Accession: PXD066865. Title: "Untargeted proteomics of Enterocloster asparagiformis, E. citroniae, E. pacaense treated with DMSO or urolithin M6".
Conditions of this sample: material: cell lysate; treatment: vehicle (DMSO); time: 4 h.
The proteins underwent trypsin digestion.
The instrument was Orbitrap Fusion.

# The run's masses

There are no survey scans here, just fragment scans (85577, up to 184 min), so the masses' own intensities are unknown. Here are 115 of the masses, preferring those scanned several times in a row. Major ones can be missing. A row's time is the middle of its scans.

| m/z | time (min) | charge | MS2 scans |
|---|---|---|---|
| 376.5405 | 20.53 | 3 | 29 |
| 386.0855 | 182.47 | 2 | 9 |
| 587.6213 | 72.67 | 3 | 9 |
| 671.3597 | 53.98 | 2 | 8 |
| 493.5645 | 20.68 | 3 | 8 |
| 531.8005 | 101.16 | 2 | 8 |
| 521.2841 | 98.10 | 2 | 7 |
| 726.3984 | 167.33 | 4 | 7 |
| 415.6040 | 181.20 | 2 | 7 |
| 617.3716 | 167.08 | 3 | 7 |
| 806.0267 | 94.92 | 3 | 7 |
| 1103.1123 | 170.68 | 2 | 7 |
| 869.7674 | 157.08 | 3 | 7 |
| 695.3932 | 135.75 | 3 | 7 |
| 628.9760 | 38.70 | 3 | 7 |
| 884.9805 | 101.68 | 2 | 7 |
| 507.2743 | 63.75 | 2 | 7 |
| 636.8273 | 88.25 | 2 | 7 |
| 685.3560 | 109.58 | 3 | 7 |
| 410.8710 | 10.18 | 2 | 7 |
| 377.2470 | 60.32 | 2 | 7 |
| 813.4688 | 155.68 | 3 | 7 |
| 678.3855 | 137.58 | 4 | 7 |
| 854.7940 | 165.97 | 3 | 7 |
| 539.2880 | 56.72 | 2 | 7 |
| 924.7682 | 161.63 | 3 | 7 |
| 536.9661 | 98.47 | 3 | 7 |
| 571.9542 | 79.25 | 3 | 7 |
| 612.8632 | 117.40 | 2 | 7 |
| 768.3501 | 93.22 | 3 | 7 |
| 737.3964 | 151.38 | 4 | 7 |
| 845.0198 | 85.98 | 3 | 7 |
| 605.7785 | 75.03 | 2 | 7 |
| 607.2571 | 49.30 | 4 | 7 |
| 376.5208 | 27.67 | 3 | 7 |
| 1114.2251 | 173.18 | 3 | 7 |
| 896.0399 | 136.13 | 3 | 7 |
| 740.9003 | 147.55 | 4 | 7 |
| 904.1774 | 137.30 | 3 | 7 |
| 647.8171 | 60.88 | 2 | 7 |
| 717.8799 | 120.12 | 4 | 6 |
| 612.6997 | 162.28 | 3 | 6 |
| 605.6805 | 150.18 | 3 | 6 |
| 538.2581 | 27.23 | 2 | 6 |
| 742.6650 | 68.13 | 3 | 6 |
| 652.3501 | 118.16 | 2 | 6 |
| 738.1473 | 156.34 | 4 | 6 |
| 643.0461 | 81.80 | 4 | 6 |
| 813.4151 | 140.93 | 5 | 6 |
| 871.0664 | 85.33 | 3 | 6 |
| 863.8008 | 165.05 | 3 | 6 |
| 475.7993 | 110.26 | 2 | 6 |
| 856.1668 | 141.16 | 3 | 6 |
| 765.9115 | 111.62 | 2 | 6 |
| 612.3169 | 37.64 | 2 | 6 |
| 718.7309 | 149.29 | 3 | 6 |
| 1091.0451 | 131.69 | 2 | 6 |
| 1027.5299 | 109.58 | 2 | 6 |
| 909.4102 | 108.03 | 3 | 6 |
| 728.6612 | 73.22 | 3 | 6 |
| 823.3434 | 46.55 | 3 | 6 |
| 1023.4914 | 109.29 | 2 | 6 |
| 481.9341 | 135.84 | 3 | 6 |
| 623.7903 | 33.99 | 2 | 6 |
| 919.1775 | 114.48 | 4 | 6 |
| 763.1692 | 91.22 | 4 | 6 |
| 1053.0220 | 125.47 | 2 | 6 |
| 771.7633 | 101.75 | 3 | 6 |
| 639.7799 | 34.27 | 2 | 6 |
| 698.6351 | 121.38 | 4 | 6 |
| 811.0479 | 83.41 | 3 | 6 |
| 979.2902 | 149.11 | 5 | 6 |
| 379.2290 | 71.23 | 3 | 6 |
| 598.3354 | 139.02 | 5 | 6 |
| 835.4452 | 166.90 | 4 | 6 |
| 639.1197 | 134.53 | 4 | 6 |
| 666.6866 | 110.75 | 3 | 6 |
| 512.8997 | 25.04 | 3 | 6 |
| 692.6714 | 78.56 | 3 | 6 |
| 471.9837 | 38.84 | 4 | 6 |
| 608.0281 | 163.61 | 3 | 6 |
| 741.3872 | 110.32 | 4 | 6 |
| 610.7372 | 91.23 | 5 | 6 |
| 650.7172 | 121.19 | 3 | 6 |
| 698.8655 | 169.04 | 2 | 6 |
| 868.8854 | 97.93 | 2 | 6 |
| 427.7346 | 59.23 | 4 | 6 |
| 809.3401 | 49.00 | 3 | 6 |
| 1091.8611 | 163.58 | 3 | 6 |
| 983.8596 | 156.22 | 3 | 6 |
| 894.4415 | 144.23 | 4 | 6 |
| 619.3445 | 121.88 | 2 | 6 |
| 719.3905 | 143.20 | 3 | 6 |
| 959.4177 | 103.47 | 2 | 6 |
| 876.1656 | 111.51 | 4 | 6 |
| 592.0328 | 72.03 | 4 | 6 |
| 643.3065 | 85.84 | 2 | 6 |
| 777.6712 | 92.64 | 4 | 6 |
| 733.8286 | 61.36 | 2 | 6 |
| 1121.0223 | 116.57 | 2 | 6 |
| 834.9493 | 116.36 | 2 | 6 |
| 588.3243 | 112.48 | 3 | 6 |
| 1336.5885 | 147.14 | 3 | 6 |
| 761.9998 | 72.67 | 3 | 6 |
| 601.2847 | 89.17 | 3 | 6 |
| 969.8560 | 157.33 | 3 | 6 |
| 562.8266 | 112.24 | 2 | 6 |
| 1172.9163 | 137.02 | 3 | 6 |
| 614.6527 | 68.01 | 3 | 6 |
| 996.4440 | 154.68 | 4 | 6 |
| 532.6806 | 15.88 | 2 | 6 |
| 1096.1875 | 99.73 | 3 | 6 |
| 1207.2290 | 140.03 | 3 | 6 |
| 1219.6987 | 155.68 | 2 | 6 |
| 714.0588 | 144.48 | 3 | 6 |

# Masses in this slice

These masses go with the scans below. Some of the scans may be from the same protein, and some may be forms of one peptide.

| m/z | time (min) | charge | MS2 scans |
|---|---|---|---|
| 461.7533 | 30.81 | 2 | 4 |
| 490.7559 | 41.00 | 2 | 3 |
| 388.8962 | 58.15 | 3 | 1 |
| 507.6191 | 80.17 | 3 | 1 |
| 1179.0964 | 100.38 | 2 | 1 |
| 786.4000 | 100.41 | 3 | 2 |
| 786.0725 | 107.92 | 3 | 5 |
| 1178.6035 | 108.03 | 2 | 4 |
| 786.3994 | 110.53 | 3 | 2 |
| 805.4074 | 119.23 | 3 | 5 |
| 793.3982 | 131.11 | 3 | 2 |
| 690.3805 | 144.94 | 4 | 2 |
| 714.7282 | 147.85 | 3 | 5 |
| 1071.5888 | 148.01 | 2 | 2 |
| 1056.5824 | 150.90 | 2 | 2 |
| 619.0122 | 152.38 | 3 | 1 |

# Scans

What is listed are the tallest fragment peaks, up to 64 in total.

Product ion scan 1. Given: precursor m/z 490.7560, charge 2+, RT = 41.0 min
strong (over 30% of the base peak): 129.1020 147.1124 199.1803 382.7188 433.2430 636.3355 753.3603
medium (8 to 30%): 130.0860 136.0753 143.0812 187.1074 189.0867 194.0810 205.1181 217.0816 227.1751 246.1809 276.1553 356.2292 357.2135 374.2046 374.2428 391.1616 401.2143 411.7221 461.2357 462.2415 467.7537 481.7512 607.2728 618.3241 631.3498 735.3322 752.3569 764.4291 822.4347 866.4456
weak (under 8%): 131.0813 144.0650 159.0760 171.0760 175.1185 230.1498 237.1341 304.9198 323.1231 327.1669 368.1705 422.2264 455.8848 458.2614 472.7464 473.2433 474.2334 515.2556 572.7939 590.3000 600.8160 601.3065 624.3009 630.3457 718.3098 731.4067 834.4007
Rank 1: GTK(+58.01)FDQVK
Conf.: 0.65
Other possibilities: n/a
Matched peaks: 129.1020 y1-H2O, 636.3355 y5, 147.1124 y1, 130.0860 y1-NH3, 481.7512 parent-H2O^2, 411.7221 y6^2, 607.2728 b5, 462.2415 y7^2, 357.2135 y3-NH3, 735.3322 b6, 246.1809 y2, 391.1616 int. FDQ, 374.2428 y3, 356.2292 y3-H2O, 822.4347 y6, 618.3241 y5-H2O, 327.1669 b3-H2O, 834.4007 b7, 131.0813 a2, 368.1705 b6^2, 718.3098 b6-NH3, 474.2334 b4-H2O, 159.0760 b2

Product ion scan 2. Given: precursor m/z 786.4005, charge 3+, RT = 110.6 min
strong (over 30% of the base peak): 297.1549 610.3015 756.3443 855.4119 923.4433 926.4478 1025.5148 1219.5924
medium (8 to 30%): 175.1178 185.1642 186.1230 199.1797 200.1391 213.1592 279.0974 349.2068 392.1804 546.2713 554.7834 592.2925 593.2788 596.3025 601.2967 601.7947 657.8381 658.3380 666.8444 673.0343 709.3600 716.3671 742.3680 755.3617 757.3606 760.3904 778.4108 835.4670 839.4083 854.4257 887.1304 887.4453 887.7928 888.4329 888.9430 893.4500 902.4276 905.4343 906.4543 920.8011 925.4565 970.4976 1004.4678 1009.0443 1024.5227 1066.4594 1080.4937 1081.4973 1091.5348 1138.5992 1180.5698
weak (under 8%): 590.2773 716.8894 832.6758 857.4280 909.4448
Rank 1: YGLGSKDTTPAQIVAVYEN(+0.98)TTK
Conf.: 0.85
Other possibilities: n/a
Matched peaks: 926.4478 y8, 1025.5148 y9, 610.3015 b12^2, 923.4433 b9, 855.4119 y7, 756.3443 y6, 1219.5924 b12, 297.1549 int. PAQ, 666.8444 b13^2, 1138.5992 y10, 1091.5348 b11, 392.1804 int. VYE, 905.4343 b9-H2O, 593.2788 y5, 601.7947 b12-NH3^2, 546.2713 b11^2, 601.2967 b12-H2O^2, 658.3380 b13-NH3^2, 185.1642 int. IV-CO, 657.8381 b13-H2O^2, 349.2068 y3, 709.3600 y13-NH3^2, 213.1592 int. IV

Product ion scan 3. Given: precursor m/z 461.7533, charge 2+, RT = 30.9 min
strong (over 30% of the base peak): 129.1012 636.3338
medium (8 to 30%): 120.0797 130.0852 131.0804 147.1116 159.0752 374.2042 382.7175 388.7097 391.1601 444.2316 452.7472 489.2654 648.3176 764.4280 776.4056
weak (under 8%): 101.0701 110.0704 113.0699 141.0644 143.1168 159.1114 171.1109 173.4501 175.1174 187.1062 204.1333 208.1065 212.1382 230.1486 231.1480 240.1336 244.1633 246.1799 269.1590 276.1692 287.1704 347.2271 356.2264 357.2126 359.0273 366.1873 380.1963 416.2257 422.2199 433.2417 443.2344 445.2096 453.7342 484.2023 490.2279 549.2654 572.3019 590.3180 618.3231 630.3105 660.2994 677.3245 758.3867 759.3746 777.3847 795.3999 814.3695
Rank 1: GTKFDQVK
Conf.: 0.99
Other possibilities: n/a
Matched peaks: 129.1012 y1-H2O, 636.3338 y5, 147.1116 y1, 382.7175 y6^2, 130.0852 y1-NH3, 764.4280 y6, 452.7472 parent-H2O^2, 489.2654 y4, 120.0797 imm F, 374.2042 y6-NH3^2, 131.0804 a2, 391.1601 int. FDQ, 159.0752 b2, 246.1799 y2, 433.2417 y7^2, 677.3245 b6, 357.2126 y3-NH3, 549.2654 b5, 269.1590 b3-H2O, 230.1486 int. TK, 356.2264 y3-H2O, 276.1692 int. KF, 618.3231 y5-H2O, 660.2994 b6-NH3, 490.2279 int. FDQV, 758.3867 b7-H2O, 416.2257 b4-H2O, 101.0701 imm Q, 212.1382 int. TK-H2O, 141.0644 b2-H2O, 287.1704 b3

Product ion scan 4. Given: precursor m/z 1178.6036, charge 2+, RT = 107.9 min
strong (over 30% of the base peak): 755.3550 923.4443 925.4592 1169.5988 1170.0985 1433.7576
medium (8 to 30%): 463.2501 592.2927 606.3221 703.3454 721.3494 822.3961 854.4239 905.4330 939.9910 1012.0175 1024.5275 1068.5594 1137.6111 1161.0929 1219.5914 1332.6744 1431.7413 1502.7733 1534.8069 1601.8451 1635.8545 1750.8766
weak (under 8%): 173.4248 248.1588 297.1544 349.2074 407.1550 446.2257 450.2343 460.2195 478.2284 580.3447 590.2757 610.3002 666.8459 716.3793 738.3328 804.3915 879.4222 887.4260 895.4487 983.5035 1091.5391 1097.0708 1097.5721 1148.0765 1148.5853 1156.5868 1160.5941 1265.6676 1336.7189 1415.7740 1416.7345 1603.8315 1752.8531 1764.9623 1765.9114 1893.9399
Compared with scan 2, the neutral mass is about 0.99 Da lighter. Shared peaks include scan 2's b9, b11, b12, b12^2, b13^2 and y3. Shifted by that mass: scan 2's y5 to 592.2927, y6 to 755.3550, y7 to 854.4239, y8 to 925.4592, y9 to 1024.5275.
Rank 1: YGLGSKDTTPAQIVAVYENTTK
Conf.: 0.99
Other possibilities: n/a
Matched peaks: 1433.7576 y13, 755.3550 y6, 923.4443 b9, 1170.0985 parent-NH3^2, 925.4592 y8, 1169.5988 parent-H2O^2, 1024.5275 y9, 905.4330 b9-H2O, 721.3494 b7, 854.4239 y7, 1601.8451 b16, 592.2927 y5, 463.2501 y4, 1431.7413 b14, 1750.8766 y16, 703.3454 b7-H2O, 1635.8545 y15, 1332.6744 b13, 822.3961 b8, 1137.6111 y10, 606.3221 b6, 1012.0175 y19^2, 1219.5914 b12, 1534.8069 y14, 939.9910 y17^2, 1068.5594 y20^2, 1502.7733 b15, 349.2074 y3, 297.1544 int. PAQ, 666.8459 b13^2, 1265.6676 y11, 1097.5721 y21^2 M+1, 1091.5391 b11, 580.3447 int. PAQIVA, 248.1588 y2, 610.3002 b12^2, 478.2284 b5, 446.2257 y4-NH3, 804.3915 b8-H2O, 983.5035 y18^2, 895.4487 a9, 450.2343 a5, 1416.7345 y13-NH3, 738.3328 y6-NH3, 460.2195 b5-H2O, 1893.9399 b18, 716.3793 b14^2, 407.1550 int. YEN, 1097.0708 y21^2

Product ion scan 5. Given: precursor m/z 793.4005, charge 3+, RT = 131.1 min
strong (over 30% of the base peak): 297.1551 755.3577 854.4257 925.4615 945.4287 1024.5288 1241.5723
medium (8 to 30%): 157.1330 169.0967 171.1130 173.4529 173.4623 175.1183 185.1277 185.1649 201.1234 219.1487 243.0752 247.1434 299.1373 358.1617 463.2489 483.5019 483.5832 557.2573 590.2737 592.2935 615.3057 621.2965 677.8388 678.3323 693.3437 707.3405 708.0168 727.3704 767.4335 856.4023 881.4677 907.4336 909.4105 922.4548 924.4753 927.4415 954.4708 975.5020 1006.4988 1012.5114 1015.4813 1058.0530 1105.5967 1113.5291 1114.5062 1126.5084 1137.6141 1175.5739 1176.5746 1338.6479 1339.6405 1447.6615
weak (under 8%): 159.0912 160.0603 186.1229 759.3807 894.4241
Rank 1: YGLGSKDTTPAQIVAVYENTTK plus a sodium ion in place of a proton (+21.982 Da), site not determined
Conf.: 0.40
Other possibilities: n/a
Matched peaks: 925.4615 y8, 1024.5288 y9, 945.4287 b9, 854.4257 y7, 297.1551 int. PAQ, 755.3577 y6, 1241.5723 b12, 621.2965 b12^2, 677.8388 b13^2, 1137.6141 y10, 1113.5291 b11, 727.3704 b14^2, 557.2573 b11^2, 592.2935 y5, 171.1130 int. GL, 463.2489 y4, 169.0967 int. PA, 1006.4988 b19-H2O^2, 1015.4813 b19^2

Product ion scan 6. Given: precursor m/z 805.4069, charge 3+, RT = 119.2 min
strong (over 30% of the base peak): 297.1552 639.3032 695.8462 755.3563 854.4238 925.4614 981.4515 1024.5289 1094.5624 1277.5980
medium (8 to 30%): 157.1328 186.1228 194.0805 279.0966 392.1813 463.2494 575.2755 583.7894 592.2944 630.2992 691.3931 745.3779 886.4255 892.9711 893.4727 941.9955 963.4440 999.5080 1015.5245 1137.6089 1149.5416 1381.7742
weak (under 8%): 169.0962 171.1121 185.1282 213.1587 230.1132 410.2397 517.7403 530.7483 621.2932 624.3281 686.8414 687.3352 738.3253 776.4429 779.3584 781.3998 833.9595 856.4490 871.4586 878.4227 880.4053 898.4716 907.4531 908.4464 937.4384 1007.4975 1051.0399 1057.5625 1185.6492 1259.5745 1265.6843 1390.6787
Rank 1: not identified

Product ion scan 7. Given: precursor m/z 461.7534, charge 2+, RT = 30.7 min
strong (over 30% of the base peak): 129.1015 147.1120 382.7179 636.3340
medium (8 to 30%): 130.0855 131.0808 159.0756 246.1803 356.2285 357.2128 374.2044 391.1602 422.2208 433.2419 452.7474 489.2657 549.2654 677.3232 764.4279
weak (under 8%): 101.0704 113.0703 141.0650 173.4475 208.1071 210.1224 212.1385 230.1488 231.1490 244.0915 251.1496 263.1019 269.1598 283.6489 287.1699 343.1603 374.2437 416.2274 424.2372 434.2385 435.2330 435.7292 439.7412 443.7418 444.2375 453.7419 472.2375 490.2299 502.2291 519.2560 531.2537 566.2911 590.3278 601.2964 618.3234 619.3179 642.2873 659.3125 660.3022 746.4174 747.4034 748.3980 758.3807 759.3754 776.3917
The same precursor as scan 3 and at about the same time. Shared peaks include that scan's b6, y1, y2, y4, y5, y6, y6^2 and y7^2.
Rank 1: GTKFDQVK
Conf.: 0.99
Other possibilities: n/a
Matched peaks: 129.1015 y1-H2O, 636.3340 y5, 382.7179 y6^2, 147.1120 y1, 764.4279 y6, 452.7474 parent-H2O^2, 489.2657 y4, 374.2044 y6-NH3^2, 131.0808 a2, 130.0855 y1-NH3, 433.2419 y7^2, 391.1602 int. FDQ, 159.0756 b2, 246.1803 y2, 357.2128 y3-NH3, 677.3232 b6, 356.2285 y3-H2O, 549.2654 b5, 269.1598 b3-H2O, 230.1488 int. TK, 618.3234 y5-H2O, 434.2385 b4, 416.2274 b4-H2O, 776.3917 b7, 490.2299 int. FDQV, 244.0915 int. DQ, 212.1385 int. TK-H2O, 101.0704 imm Q, 659.3125 b6-H2O, 424.2372 y7-H2O^2, 660.3022 b6-NH3, 343.1603 int. DQV, 758.3807 b7-H2O, 287.1699 b3, 748.3980 a7, 141.0650 b2-H2O, 531.2537 b5-H2O, 263.1019 int. FD, 519.2560 int. KFDQ, 747.4034 y6-NH3, 746.4174 y6-H2O, 472.2375 y4-NH3

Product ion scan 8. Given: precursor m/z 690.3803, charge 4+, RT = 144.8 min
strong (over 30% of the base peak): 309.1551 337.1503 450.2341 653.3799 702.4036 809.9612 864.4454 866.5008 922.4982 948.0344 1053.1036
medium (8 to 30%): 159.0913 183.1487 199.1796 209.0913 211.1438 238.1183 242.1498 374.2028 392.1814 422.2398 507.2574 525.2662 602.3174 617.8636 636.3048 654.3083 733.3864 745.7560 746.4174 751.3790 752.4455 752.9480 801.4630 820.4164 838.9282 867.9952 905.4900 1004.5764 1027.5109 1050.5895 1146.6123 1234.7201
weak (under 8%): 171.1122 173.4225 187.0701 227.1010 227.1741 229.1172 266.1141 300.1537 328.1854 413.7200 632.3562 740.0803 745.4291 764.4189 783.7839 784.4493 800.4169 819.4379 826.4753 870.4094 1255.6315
Rank 1: EPGALGEPLYLDVVAALKGTKFDQVK
Conf.: 0.99
Other possibilities: n/a
Matched peaks: 809.9612 y15^2, 948.0344 y17^2, 702.4036 y19^3, 866.5008 y16^2, 337.1503 b4-H2O, 864.4454 b9, 1053.1036 y19^2, 653.3799 y12^2, 450.2341 b5-H2O, 922.4982 y8, 1027.5109 b10, 654.3083 b7, 752.9480 y14^2 M+1, 209.0913 b2-H2O, 1004.5764 y18^2, 183.1487 int. PL-CO, 752.4455 y14^2, 1050.5895 y9, 636.3048 b7-H2O, 617.8636 y11^2, 211.1438 int. PL, 507.2574 b6-H2O, 525.2662 b6, 392.1814 int. YLD, 374.2028 y6-NH3^2, 746.4174 y6-H2O, 602.3174 int. PLYLD, 1234.7201 y11, 242.1498 int. GAL, 171.1122 int. LG, 1255.6315 b12, 300.1537 int. LGE, 187.0701 int. GE, 266.1141 b3-H2O, 632.3562 y17^3, 764.4189 y6, 227.1010 b2, 745.4291 y20^3, 328.1854 int. LDV, 229.1172 int. LD

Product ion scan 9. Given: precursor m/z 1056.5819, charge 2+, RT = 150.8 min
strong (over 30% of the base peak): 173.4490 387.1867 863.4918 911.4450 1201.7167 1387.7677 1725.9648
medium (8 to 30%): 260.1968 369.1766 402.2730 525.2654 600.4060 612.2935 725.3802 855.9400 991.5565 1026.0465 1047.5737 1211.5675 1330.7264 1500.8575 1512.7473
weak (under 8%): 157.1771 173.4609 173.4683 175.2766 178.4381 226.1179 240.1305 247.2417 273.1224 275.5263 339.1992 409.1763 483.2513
Rank 1: (+27.99)-TKEPGALGEPLYLDVVAALK
Conf.: 0.30
Other possibilities: T(+27.99)KEPGALGEPLYLDVVAALK, probability 0.05
Same sequence; the site is what is uncertain.
Matched peaks under the best match: 863.4918 y17^2, 1201.7167 y11, 1387.7677 y13, 387.1867 b3, 911.4450 b9, 1725.9648 y17, 725.3802 b7, 1500.8575 y14, 369.1766 b3-H2O, 612.2935 b6, 525.2654 int. PGALGE, 1047.5737 parent-H2O^2, 1512.7473 b14, 402.2730 y4, 600.4060 y6, 855.9400 b16^2, 260.1968 y2, 240.1305 b2-H2O, 339.1992 int. PGAL, 226.1179 int. PGA

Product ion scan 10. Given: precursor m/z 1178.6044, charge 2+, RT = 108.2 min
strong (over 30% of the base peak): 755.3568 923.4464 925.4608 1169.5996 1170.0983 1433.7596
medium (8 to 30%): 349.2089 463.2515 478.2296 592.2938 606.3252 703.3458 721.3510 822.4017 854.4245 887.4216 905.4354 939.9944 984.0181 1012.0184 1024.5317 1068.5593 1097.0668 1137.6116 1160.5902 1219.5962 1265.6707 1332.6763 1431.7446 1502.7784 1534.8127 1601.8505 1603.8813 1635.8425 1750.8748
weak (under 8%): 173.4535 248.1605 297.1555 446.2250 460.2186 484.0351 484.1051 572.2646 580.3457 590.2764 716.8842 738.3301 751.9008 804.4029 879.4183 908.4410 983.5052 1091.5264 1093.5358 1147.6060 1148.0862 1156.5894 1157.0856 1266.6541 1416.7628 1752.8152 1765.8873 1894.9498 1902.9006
The same precursor as scan 4 and at about the same time. The peaks in common include that scan's y14, y15, y16, y17^2, y18^2, y19^2, y20^2 and y21^2.
Rank 1: YGLGSKDTTPAQIVAVYENTTK
Conf.: 0.99
Other possibilities: n/a
Matched peaks: 1433.7596 y13, 755.3568 y6, 923.4464 b9, 1170.0983 parent-NH3^2, 925.4608 y8, 1169.5996 parent-H2O^2, 905.4354 b9-H2O, 1024.5317 y9, 854.4245 y7, 592.2938 y5, 1601.8505 b16, 721.3510 b7, 1431.7446 b14, 463.2515 y4, 1750.8748 y16, 1012.0184 y19^2, 1635.8425 y15, 1534.8127 y14, 822.4017 b8, 606.3252 b6, 1137.6116 y10, 1332.6763 b13, 703.3458 b7-H2O, 1219.5962 b12, 939.9944 y17^2, 1502.7784 b15, 349.2089 y3, 1265.6707 y11, 1097.0668 y21^2, 1068.5593 y20^2, 478.2296 b5, 1091.5264 b11, 248.1605 y2, 751.9008 b15^2, 983.5052 y18^2, 446.2250 y4-NH3, 738.3301 y6-NH3, 580.3457 int. PAQIVA, 297.1555 int. PAQ, 908.4410 y8-NH3, 460.2186 b5-H2O

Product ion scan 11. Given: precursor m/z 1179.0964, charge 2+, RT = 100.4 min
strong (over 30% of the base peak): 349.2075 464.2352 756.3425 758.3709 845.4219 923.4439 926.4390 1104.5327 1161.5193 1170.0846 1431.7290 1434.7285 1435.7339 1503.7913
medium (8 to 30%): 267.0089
The same neutral mass as scan 2, at another charge, but 10 min earlier. Recurring here: that scan's b9, y3, y6 and y8.
Rank 1: YGLGSKDTTPAQIVAVYEN(+0.98)TTK
Conf.: 0.60
Other possibilities: n/a
Matched peaks: 923.4439 b9, 756.3425 y6, 464.2352 y4, 926.4390 y8, 1435.7339 y13 M+1, 349.2075 y3, 1170.0846 parent-H2O^2, 1431.7290 b14, 1434.7285 y13

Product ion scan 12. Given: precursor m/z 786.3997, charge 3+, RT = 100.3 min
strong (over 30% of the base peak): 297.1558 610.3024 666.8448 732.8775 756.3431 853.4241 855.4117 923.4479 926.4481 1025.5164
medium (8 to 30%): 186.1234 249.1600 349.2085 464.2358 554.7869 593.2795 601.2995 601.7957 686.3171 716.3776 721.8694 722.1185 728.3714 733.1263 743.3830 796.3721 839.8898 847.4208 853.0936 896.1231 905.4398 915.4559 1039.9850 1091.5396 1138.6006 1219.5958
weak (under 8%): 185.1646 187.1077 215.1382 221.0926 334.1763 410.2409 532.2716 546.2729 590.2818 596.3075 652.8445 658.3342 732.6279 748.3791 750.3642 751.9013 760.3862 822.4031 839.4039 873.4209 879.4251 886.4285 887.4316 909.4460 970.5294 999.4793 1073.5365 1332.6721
Same precursor as scan 2, but 10 min earlier. Recurring here: that scan's b13^2, y3, y5, y6, y7, y8, y9 and y10.
Rank 1: YGLGSKDTTPAQIVAVYEN(+0.98)TTK
Conf.: 0.99
Other possibilities: n/a
Matched peaks: 926.4481 y8, 1025.5164 y9, 610.3024 b12^2, 756.3431 y6, 923.4479 b9, 855.4117 y7, 666.8448 b13^2, 297.1558 int. PAQ, 1219.5958 b12, 1138.6006 y10, 464.2358 y4, 349.2085 y3, 1091.5396 b11, 905.4398 b9-H2O, 593.2795 y5, 601.7957 b12-H2O^2 M+1, 601.2995 b12-H2O^2, 716.3776 b14^2, 743.3830 b15-NH3^2, 751.9013 b15^2, 410.2409 int. PAQI, 546.2729 b11^2, 1332.6721 b13, 658.3342 b13-NH3^2, 334.1763 b3, 221.0926 b2, 1073.5365 b11-H2O, 822.4031 b8

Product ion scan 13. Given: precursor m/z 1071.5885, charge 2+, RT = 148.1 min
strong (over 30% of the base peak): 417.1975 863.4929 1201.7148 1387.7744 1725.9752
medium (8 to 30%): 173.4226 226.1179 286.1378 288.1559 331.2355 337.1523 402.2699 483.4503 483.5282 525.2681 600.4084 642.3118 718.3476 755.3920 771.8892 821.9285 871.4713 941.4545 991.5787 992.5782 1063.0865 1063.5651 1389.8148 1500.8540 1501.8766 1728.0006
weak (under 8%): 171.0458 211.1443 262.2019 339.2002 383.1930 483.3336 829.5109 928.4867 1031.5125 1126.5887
Rank 1: TK(+58.01)EPGALGEPLYLDVVAALK
Conf.: 0.40
Other possibilities: n/a
Matched peaks: 863.4929 y17^2, 1201.7148 y11, 1387.7744 y13, 417.1975 b3, 1725.9752 y17, 288.1559 b2, 525.2681 int. PGALGE, 941.4545 b9, 771.8892 b14^2, 226.1179 int. PGA, 1500.8540 y14, 402.2699 y4, 642.3118 b6, 600.4084 y6, 755.3920 b7, 331.2355 y3, 992.5782 y9 M+1, 991.5787 y9, 211.1443 int. PL, 339.2002 int. PGAL

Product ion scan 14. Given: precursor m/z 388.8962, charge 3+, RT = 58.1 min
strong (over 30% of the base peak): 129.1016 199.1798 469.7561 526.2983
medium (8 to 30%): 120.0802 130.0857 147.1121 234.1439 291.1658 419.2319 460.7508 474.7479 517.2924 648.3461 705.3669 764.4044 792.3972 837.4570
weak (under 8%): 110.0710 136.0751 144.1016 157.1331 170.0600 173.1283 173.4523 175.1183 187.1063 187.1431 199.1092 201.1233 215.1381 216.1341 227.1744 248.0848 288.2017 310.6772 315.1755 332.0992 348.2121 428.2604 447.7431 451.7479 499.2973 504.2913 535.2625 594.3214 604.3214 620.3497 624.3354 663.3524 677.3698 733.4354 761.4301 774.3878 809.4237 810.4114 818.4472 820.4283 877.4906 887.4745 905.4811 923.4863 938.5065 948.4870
Rank 1: ILTGRYGLGSK
Conf.: 0.99
Other possibilities: n/a
Matched peaks: 469.7561 y9^2, 526.2983 y10^2, 199.1798 a2, 129.1016 y1-H2O, 147.1121 y1, 130.0857 y1-NH3, 517.2924 y10-H2O^2, 460.7508 y9-H2O^2, 837.4570 y8, 234.1439 y2, 291.1658 y3, 419.2319 y8^2, 227.1744 b2, 938.5065 y9, 136.0751 imm Y, 820.4283 y8-NH3, 216.1341 y2-H2O, 187.1431 int. LT-CO, 761.4301 b7, 624.3354 y6, 733.4354 a7, 315.1755 int. TGR, 215.1381 int. LT, 428.2604 int. LTGR

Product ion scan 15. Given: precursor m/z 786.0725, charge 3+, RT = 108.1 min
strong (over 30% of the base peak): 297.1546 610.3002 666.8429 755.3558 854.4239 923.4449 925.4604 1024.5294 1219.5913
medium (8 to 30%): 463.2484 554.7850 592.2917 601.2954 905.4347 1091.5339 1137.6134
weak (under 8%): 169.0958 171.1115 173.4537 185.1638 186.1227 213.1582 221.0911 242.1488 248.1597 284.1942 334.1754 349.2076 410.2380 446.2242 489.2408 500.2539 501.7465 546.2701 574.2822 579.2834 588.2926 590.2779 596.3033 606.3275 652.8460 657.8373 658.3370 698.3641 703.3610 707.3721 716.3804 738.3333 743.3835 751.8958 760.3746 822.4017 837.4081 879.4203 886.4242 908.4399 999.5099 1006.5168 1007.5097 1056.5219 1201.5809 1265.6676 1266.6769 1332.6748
The same neutral mass as scan 10, in a different charge state and at about the same time. Shared peaks include that scan's y4, y5, y6, y7, y8, y9, y10 and y11.
Rank 1: YGLGSKDTTPAQIVAVYENTTK
Conf.: 0.99
Other possibilities: n/a
Matched peaks: 925.4604 y8, 1024.5294 y9, 610.3002 b12^2, 854.4239 y7, 755.3558 y6, 923.4449 b9, 666.8429 b13^2, 1219.5913 b12, 297.1546 int. PAQ, 1091.5339 b11, 1137.6134 y10, 592.2917 y5, 601.2954 b12-H2O^2, 905.4347 b9-H2O, 463.2484 y4, 658.3370 b13-H2O^2 M+1, 1332.6748 b13, 657.8373 b13-H2O^2, 221.0911 b2, 716.3804 b14^2, 908.4399 y8-NH3, 410.2380 int. PAQI, 822.4017 b8, 334.1754 b3, 546.2701 b11^2, 349.2076 y3, 248.1597 y2, 1266.6769 y11 M+1, 446.2242 y4-NH3, 501.7465 b10-H2O^2, 171.1115 int. GL, 751.8958 b15^2, 707.3721 b14-H2O^2, 1007.5097 y9-NH3, 1201.5809 b12-H2O, 213.1582 int. IV, 743.3835 b15-NH3^2, 185.1638 int. IV-CO, 1265.6676 y11, 169.0958 int. PA, 1006.5168 y9-H2O, 284.1942 int. IVA, 738.3333 y6-NH3, 606.3275 b6, 574.2822 y5-H2O, 242.1488 int. QI

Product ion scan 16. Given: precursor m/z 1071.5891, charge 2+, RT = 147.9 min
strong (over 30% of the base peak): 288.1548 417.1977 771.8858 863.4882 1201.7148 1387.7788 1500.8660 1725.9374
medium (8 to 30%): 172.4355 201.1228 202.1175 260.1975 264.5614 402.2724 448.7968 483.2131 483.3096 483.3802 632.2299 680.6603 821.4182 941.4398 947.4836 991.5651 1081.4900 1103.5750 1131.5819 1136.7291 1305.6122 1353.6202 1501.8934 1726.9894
Rank 1: TK(+58.01)EPGALGEPLYLDVVAALK
Conf.: 0.75
Other possibilities: n/a
Matched peaks: 1201.7148 y11, 863.4882 y17^2, 1387.7788 y13, 417.1977 b3, 1500.8660 y14, 288.1548 b2, 771.8858 b14^2, 991.5651 y9, 821.4182 b15^2, 260.1975 y2, 402.2724 y4

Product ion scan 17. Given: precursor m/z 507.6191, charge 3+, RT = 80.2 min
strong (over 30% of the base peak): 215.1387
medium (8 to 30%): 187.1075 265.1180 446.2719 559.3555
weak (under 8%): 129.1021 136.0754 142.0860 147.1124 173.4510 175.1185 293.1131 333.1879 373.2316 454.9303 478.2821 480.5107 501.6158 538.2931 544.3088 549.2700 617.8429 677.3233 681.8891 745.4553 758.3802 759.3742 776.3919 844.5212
Relative to scan 7, this peptide measures about 598.34 Da heavier. Recurring here: scan 7's b5, b6 and b7. Shifted by that mass, divided by the ion's charge: scan 7's y1 to 745.4553 (y6 here), y2 to 844.5212 (y7 here), y6^2 to 681.8891 (y11^2 here).
Rank 1: GTKFDQVK(+58.01)ILTGR
Conf.: 0.75
Other possibilities: n/a
Matched peaks: 559.3555 y5, 446.2719 y4, 745.4553 y6, 617.8429 y10^2, 681.8891 y11^2, 333.1879 y3, 776.3919 b7, 373.2316 y6^2, 677.3233 b6, 454.9303 y11^3, 544.3088 y9^2, 549.2700 b5, 758.3802 b7-H2O, 538.2931 b9^2, 501.6158 parent-H2O^3, 844.5212 y7, 478.2821 y8-NH3^2, 175.1185 y1

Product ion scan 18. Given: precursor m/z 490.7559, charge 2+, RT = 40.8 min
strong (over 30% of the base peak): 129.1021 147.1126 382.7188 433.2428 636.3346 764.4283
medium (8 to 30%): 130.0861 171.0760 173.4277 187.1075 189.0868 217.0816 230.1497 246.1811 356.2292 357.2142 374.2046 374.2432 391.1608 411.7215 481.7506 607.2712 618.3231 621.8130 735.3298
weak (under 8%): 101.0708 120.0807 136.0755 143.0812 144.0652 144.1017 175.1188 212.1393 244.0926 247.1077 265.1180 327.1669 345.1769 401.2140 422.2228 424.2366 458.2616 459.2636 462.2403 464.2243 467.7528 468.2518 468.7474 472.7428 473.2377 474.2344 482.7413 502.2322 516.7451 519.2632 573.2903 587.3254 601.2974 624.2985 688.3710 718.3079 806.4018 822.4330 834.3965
Rank 1: none found

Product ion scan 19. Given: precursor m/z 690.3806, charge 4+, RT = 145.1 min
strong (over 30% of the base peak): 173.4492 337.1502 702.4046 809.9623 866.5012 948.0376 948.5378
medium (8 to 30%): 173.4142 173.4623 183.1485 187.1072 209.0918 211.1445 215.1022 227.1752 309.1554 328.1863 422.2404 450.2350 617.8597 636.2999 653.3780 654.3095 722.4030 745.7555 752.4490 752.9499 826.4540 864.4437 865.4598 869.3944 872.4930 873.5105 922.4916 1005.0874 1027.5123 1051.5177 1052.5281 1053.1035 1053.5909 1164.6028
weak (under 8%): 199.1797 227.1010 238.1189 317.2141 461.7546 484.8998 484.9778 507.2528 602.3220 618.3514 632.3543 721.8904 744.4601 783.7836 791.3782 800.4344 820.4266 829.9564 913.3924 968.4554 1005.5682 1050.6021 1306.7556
The same precursor as scan 8 and at about the same time. Recurring here: that scan's y12^2, y14^2, y15^2, y16^2, y17^2, y17^3, y19^2 and y19^3.
Rank 1: EPGALGEPLYLDVVAALKGTKFDQVK
Conf.: 0.90
Other possibilities: n/a
Matched peaks: 809.9623 y15^2, 948.5378 y17^2 M+1, 702.4046 y19^3, 866.5012 y16^2, 337.1502 b4-H2O, 948.0376 y17^2, 1053.5909 b21-NH3^2, 187.1072 int. DV-CO, 654.3095 b7, 653.3780 y12^2, 864.4437 b9, 1053.1035 y19^2, 922.4916 y8, 215.1022 int. DV, 752.9499 y14^2 M+1, 450.2350 b5-H2O, 1027.5123 b10, 209.0918 b2-H2O, 617.8597 y11^2, 752.4490 y14^2, 636.2999 b7-H2O, 183.1485 int. PL-CO, 328.1863 int. LDV, 211.1445 int. PL, 227.1010 b2, 602.3220 int. PLYLD, 1050.6021 y9, 632.3543 y17^3, 507.2528 b6-H2O, 461.7546 y8^2

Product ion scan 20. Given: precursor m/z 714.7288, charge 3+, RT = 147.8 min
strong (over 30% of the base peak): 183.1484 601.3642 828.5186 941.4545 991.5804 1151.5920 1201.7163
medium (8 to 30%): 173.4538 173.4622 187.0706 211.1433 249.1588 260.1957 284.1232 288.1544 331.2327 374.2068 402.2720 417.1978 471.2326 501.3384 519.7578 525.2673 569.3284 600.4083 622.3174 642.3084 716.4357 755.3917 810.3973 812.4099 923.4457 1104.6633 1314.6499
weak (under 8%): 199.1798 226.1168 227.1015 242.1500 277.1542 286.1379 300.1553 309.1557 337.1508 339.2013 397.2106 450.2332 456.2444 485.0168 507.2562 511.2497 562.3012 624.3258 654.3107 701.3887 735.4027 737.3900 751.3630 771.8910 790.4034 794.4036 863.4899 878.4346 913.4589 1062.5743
Rank 1: TK(+58.01)EPGALGEPLYLDVVAALK
Conf.: 0.75
Other possibilities: n/a
Matched peaks: 991.5804 y9, 828.5186 y8, 601.3642 y11^2, 941.4545 b9, 1201.7163 y11, 1151.5920 b11, 183.1484 int. PL-CO, 525.2673 int. PGALGE, 211.1433 int. PL, 755.3917 b7, 417.1978 b3, 600.4083 y6, 642.3084 b6, 402.2720 y4, 1104.6633 y10, 288.1544 b2, 374.2068 int. PLY, 812.4099 b8, 519.7578 b10^2, 501.3384 y5, 331.2327 y3, 1314.6499 b12, 187.0706 int. GE, 284.1232 int. EPG, 249.1588 int. LY-CO, 923.4457 b9-H2O, 471.2326 b9^2, 260.1957 y2, 511.2497 b10-NH3^2, 227.1015 int. EP, 794.4036 b8-H2O, 913.4589 a9, 300.1553 int. LGE, 339.2013 int. PGAL, 771.8910 b14^2, 242.1500 int. GAL, 226.1168 int. PGA, 397.2106 int. LGEP, 701.3887 int. PLYLDV, 863.4899 y17^2, 277.1542 int. LY, 286.1379 b5^2

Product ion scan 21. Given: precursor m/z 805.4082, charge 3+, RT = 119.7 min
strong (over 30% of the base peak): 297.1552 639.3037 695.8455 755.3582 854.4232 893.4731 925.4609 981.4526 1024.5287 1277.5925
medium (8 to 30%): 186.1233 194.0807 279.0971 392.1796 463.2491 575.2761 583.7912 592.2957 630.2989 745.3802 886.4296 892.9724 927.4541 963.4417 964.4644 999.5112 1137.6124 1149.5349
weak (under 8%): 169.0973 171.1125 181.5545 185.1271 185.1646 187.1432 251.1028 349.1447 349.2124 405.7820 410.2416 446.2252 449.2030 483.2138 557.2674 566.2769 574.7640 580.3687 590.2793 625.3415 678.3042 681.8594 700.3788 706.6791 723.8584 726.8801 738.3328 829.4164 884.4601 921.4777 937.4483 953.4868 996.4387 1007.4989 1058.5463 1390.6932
Rank 1: unknown

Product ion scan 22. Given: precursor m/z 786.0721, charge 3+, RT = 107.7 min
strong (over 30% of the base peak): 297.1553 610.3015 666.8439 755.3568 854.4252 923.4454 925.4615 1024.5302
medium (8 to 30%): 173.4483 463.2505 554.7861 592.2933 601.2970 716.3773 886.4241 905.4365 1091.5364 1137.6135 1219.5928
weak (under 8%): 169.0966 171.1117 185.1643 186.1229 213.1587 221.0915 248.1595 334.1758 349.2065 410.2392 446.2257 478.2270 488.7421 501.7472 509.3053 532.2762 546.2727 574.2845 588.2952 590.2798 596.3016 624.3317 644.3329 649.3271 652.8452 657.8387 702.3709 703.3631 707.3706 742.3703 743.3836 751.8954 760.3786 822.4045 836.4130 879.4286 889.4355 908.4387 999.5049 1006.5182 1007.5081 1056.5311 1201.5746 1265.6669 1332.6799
The same neutral mass as scan 10, at another charge and at about the same time. The peaks in common include scan 10's y4, y5, y6, y7, y8, y9, y10 and y11.
Rank 1: YGLGSKDTTPAQIVAVYENTTK
Conf.: 0.99
Other possibilities: n/a
Matched peaks: 925.4615 y8, 1024.5302 y9, 854.4252 y7, 610.3015 b12^2, 755.3568 y6, 923.4454 b9, 666.8439 b13^2, 297.1553 int. PAQ, 1219.5928 b12, 592.2933 y5, 1137.6135 y10, 601.2970 b12-H2O^2, 1091.5364 b11, 905.4365 b9-H2O, 463.2505 y4, 716.3773 b14^2, 546.2727 b11^2, 221.0915 b2, 657.8387 b13-H2O^2, 410.2392 int. PAQI, 1332.6799 b13, 751.8954 b15^2, 169.0966 int. PA, 908.4387 y8-NH3, 1007.5081 y9-NH3, 1265.6669 y11, 334.1758 b3, 349.2065 y3, 743.3836 b15-NH3^2, 501.7472 b10-H2O^2, 822.4045 b8, 574.2845 y5-H2O, 185.1643 int. IV-CO, 446.2257 y4-NH3, 171.1117 int. GL, 707.3706 b14-H2O^2, 624.3317 y11-H2O^2, 248.1595 y2, 509.3053 int. PAQIV, 1201.5746 b12-H2O, 213.1587 int. IV, 1006.5182 y9-H2O, 478.2270 b5, 836.4130 y7-H2O

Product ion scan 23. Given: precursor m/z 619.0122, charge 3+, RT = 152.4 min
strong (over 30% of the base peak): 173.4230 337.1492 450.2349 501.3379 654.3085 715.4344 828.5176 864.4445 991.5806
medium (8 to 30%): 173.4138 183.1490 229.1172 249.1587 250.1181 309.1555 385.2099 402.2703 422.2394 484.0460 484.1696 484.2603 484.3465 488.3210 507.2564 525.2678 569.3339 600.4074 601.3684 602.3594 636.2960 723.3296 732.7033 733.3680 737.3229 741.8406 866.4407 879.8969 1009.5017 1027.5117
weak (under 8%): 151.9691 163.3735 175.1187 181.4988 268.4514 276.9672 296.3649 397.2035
Compared with scan 8, this peptide measures about 903.48 Da lighter. Recurring here: that scan's b6, b7, b9 and b10. Moved by the same mass, divided by the ion's charge: that scan's y19^2 to 601.3684 (y11^2 here).
Rank 1: EPGALGEPLYLDVVAALK
Conf.: 0.90
Other possibilities: n/a
Matched peaks: 715.4344 y7, 828.5176 y8, 864.4445 b9, 654.3085 b7, 991.5806 y9, 337.1492 b4-H2O, 450.2349 b5-H2O, 501.3379 y5, 600.4074 y6, 636.2960 b7-H2O, 1027.5117 b10, 525.2678 b6, 601.3684 y11^2, 402.2703 y4, 507.2564 b6-H2O, 385.2099 int. DVVA, 229.1172 int. LD, 1009.5017 b10-H2O

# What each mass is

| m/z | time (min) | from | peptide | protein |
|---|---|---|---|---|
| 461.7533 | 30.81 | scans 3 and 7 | GTKFDQVK | nifJ |
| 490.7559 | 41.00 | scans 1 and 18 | GTK(+58.01)FDQVK (uncertain) | nifJ, if the peptide is right |
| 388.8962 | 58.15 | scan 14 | ILTGRYGLGSK | nifJ |
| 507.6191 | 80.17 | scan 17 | GTKFDQVK(+58.01)ILTGR (uncertain) | nifJ, if the peptide is right |
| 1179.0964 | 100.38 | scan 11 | YGLGSKDTTPAQIVAVYEN(+0.98)TTK (uncertain) | nifJ, if the peptide is right |
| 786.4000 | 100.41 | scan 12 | YGLGSKDTTPAQIVAVYEN(+0.98)TTK | nifJ |
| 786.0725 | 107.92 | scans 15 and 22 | YGLGSKDTTPAQIVAVYENTTK | nifJ |
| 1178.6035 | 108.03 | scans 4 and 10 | YGLGSKDTTPAQIVAVYENTTK | nifJ |
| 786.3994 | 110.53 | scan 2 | YGLGSKDTTPAQIVAVYEN(+0.98)TTK | nifJ |
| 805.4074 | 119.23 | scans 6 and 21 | unassigned | - |
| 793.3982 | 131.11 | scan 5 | YGLGSKDTTPAQIVAVYENTTK with a sodium ion in place of a proton (+21.982 Da); the site is not settled (only a guess) | nifJ, if the peptide is right |
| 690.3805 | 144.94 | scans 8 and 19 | EPGALGEPLYLDVVAALKGTKFDQVK | nifJ |
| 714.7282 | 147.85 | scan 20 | TK(+58.01)EPGALGEPLYLDVVAALK (uncertain) | nifJ, if the peptide is right |
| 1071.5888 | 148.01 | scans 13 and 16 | TK(+58.01)EPGALGEPLYLDVVAALK (uncertain) | nifJ, if the peptide is right |
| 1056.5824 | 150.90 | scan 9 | (+27.99)-TKEPGALGEPLYLDVVAALK (only a guess) | nifJ, if the peptide is right |
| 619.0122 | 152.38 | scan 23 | EPGALGEPLYLDVVAALK | nifJ |

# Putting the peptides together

- Scans 2, 3, 4, 7, 8, 10, 12, 14, 15, 19, 22 and 23: 5 peptides of Pyruvate:ferredoxin oxidoreductase (nifJ, A0A3E2VL12, Enterocloster citroniae). These scans cover residues 332-384 of its 1178 residues. Scans 1, 5, 9, 11, 13, 16, 17 and 20 may belong here too.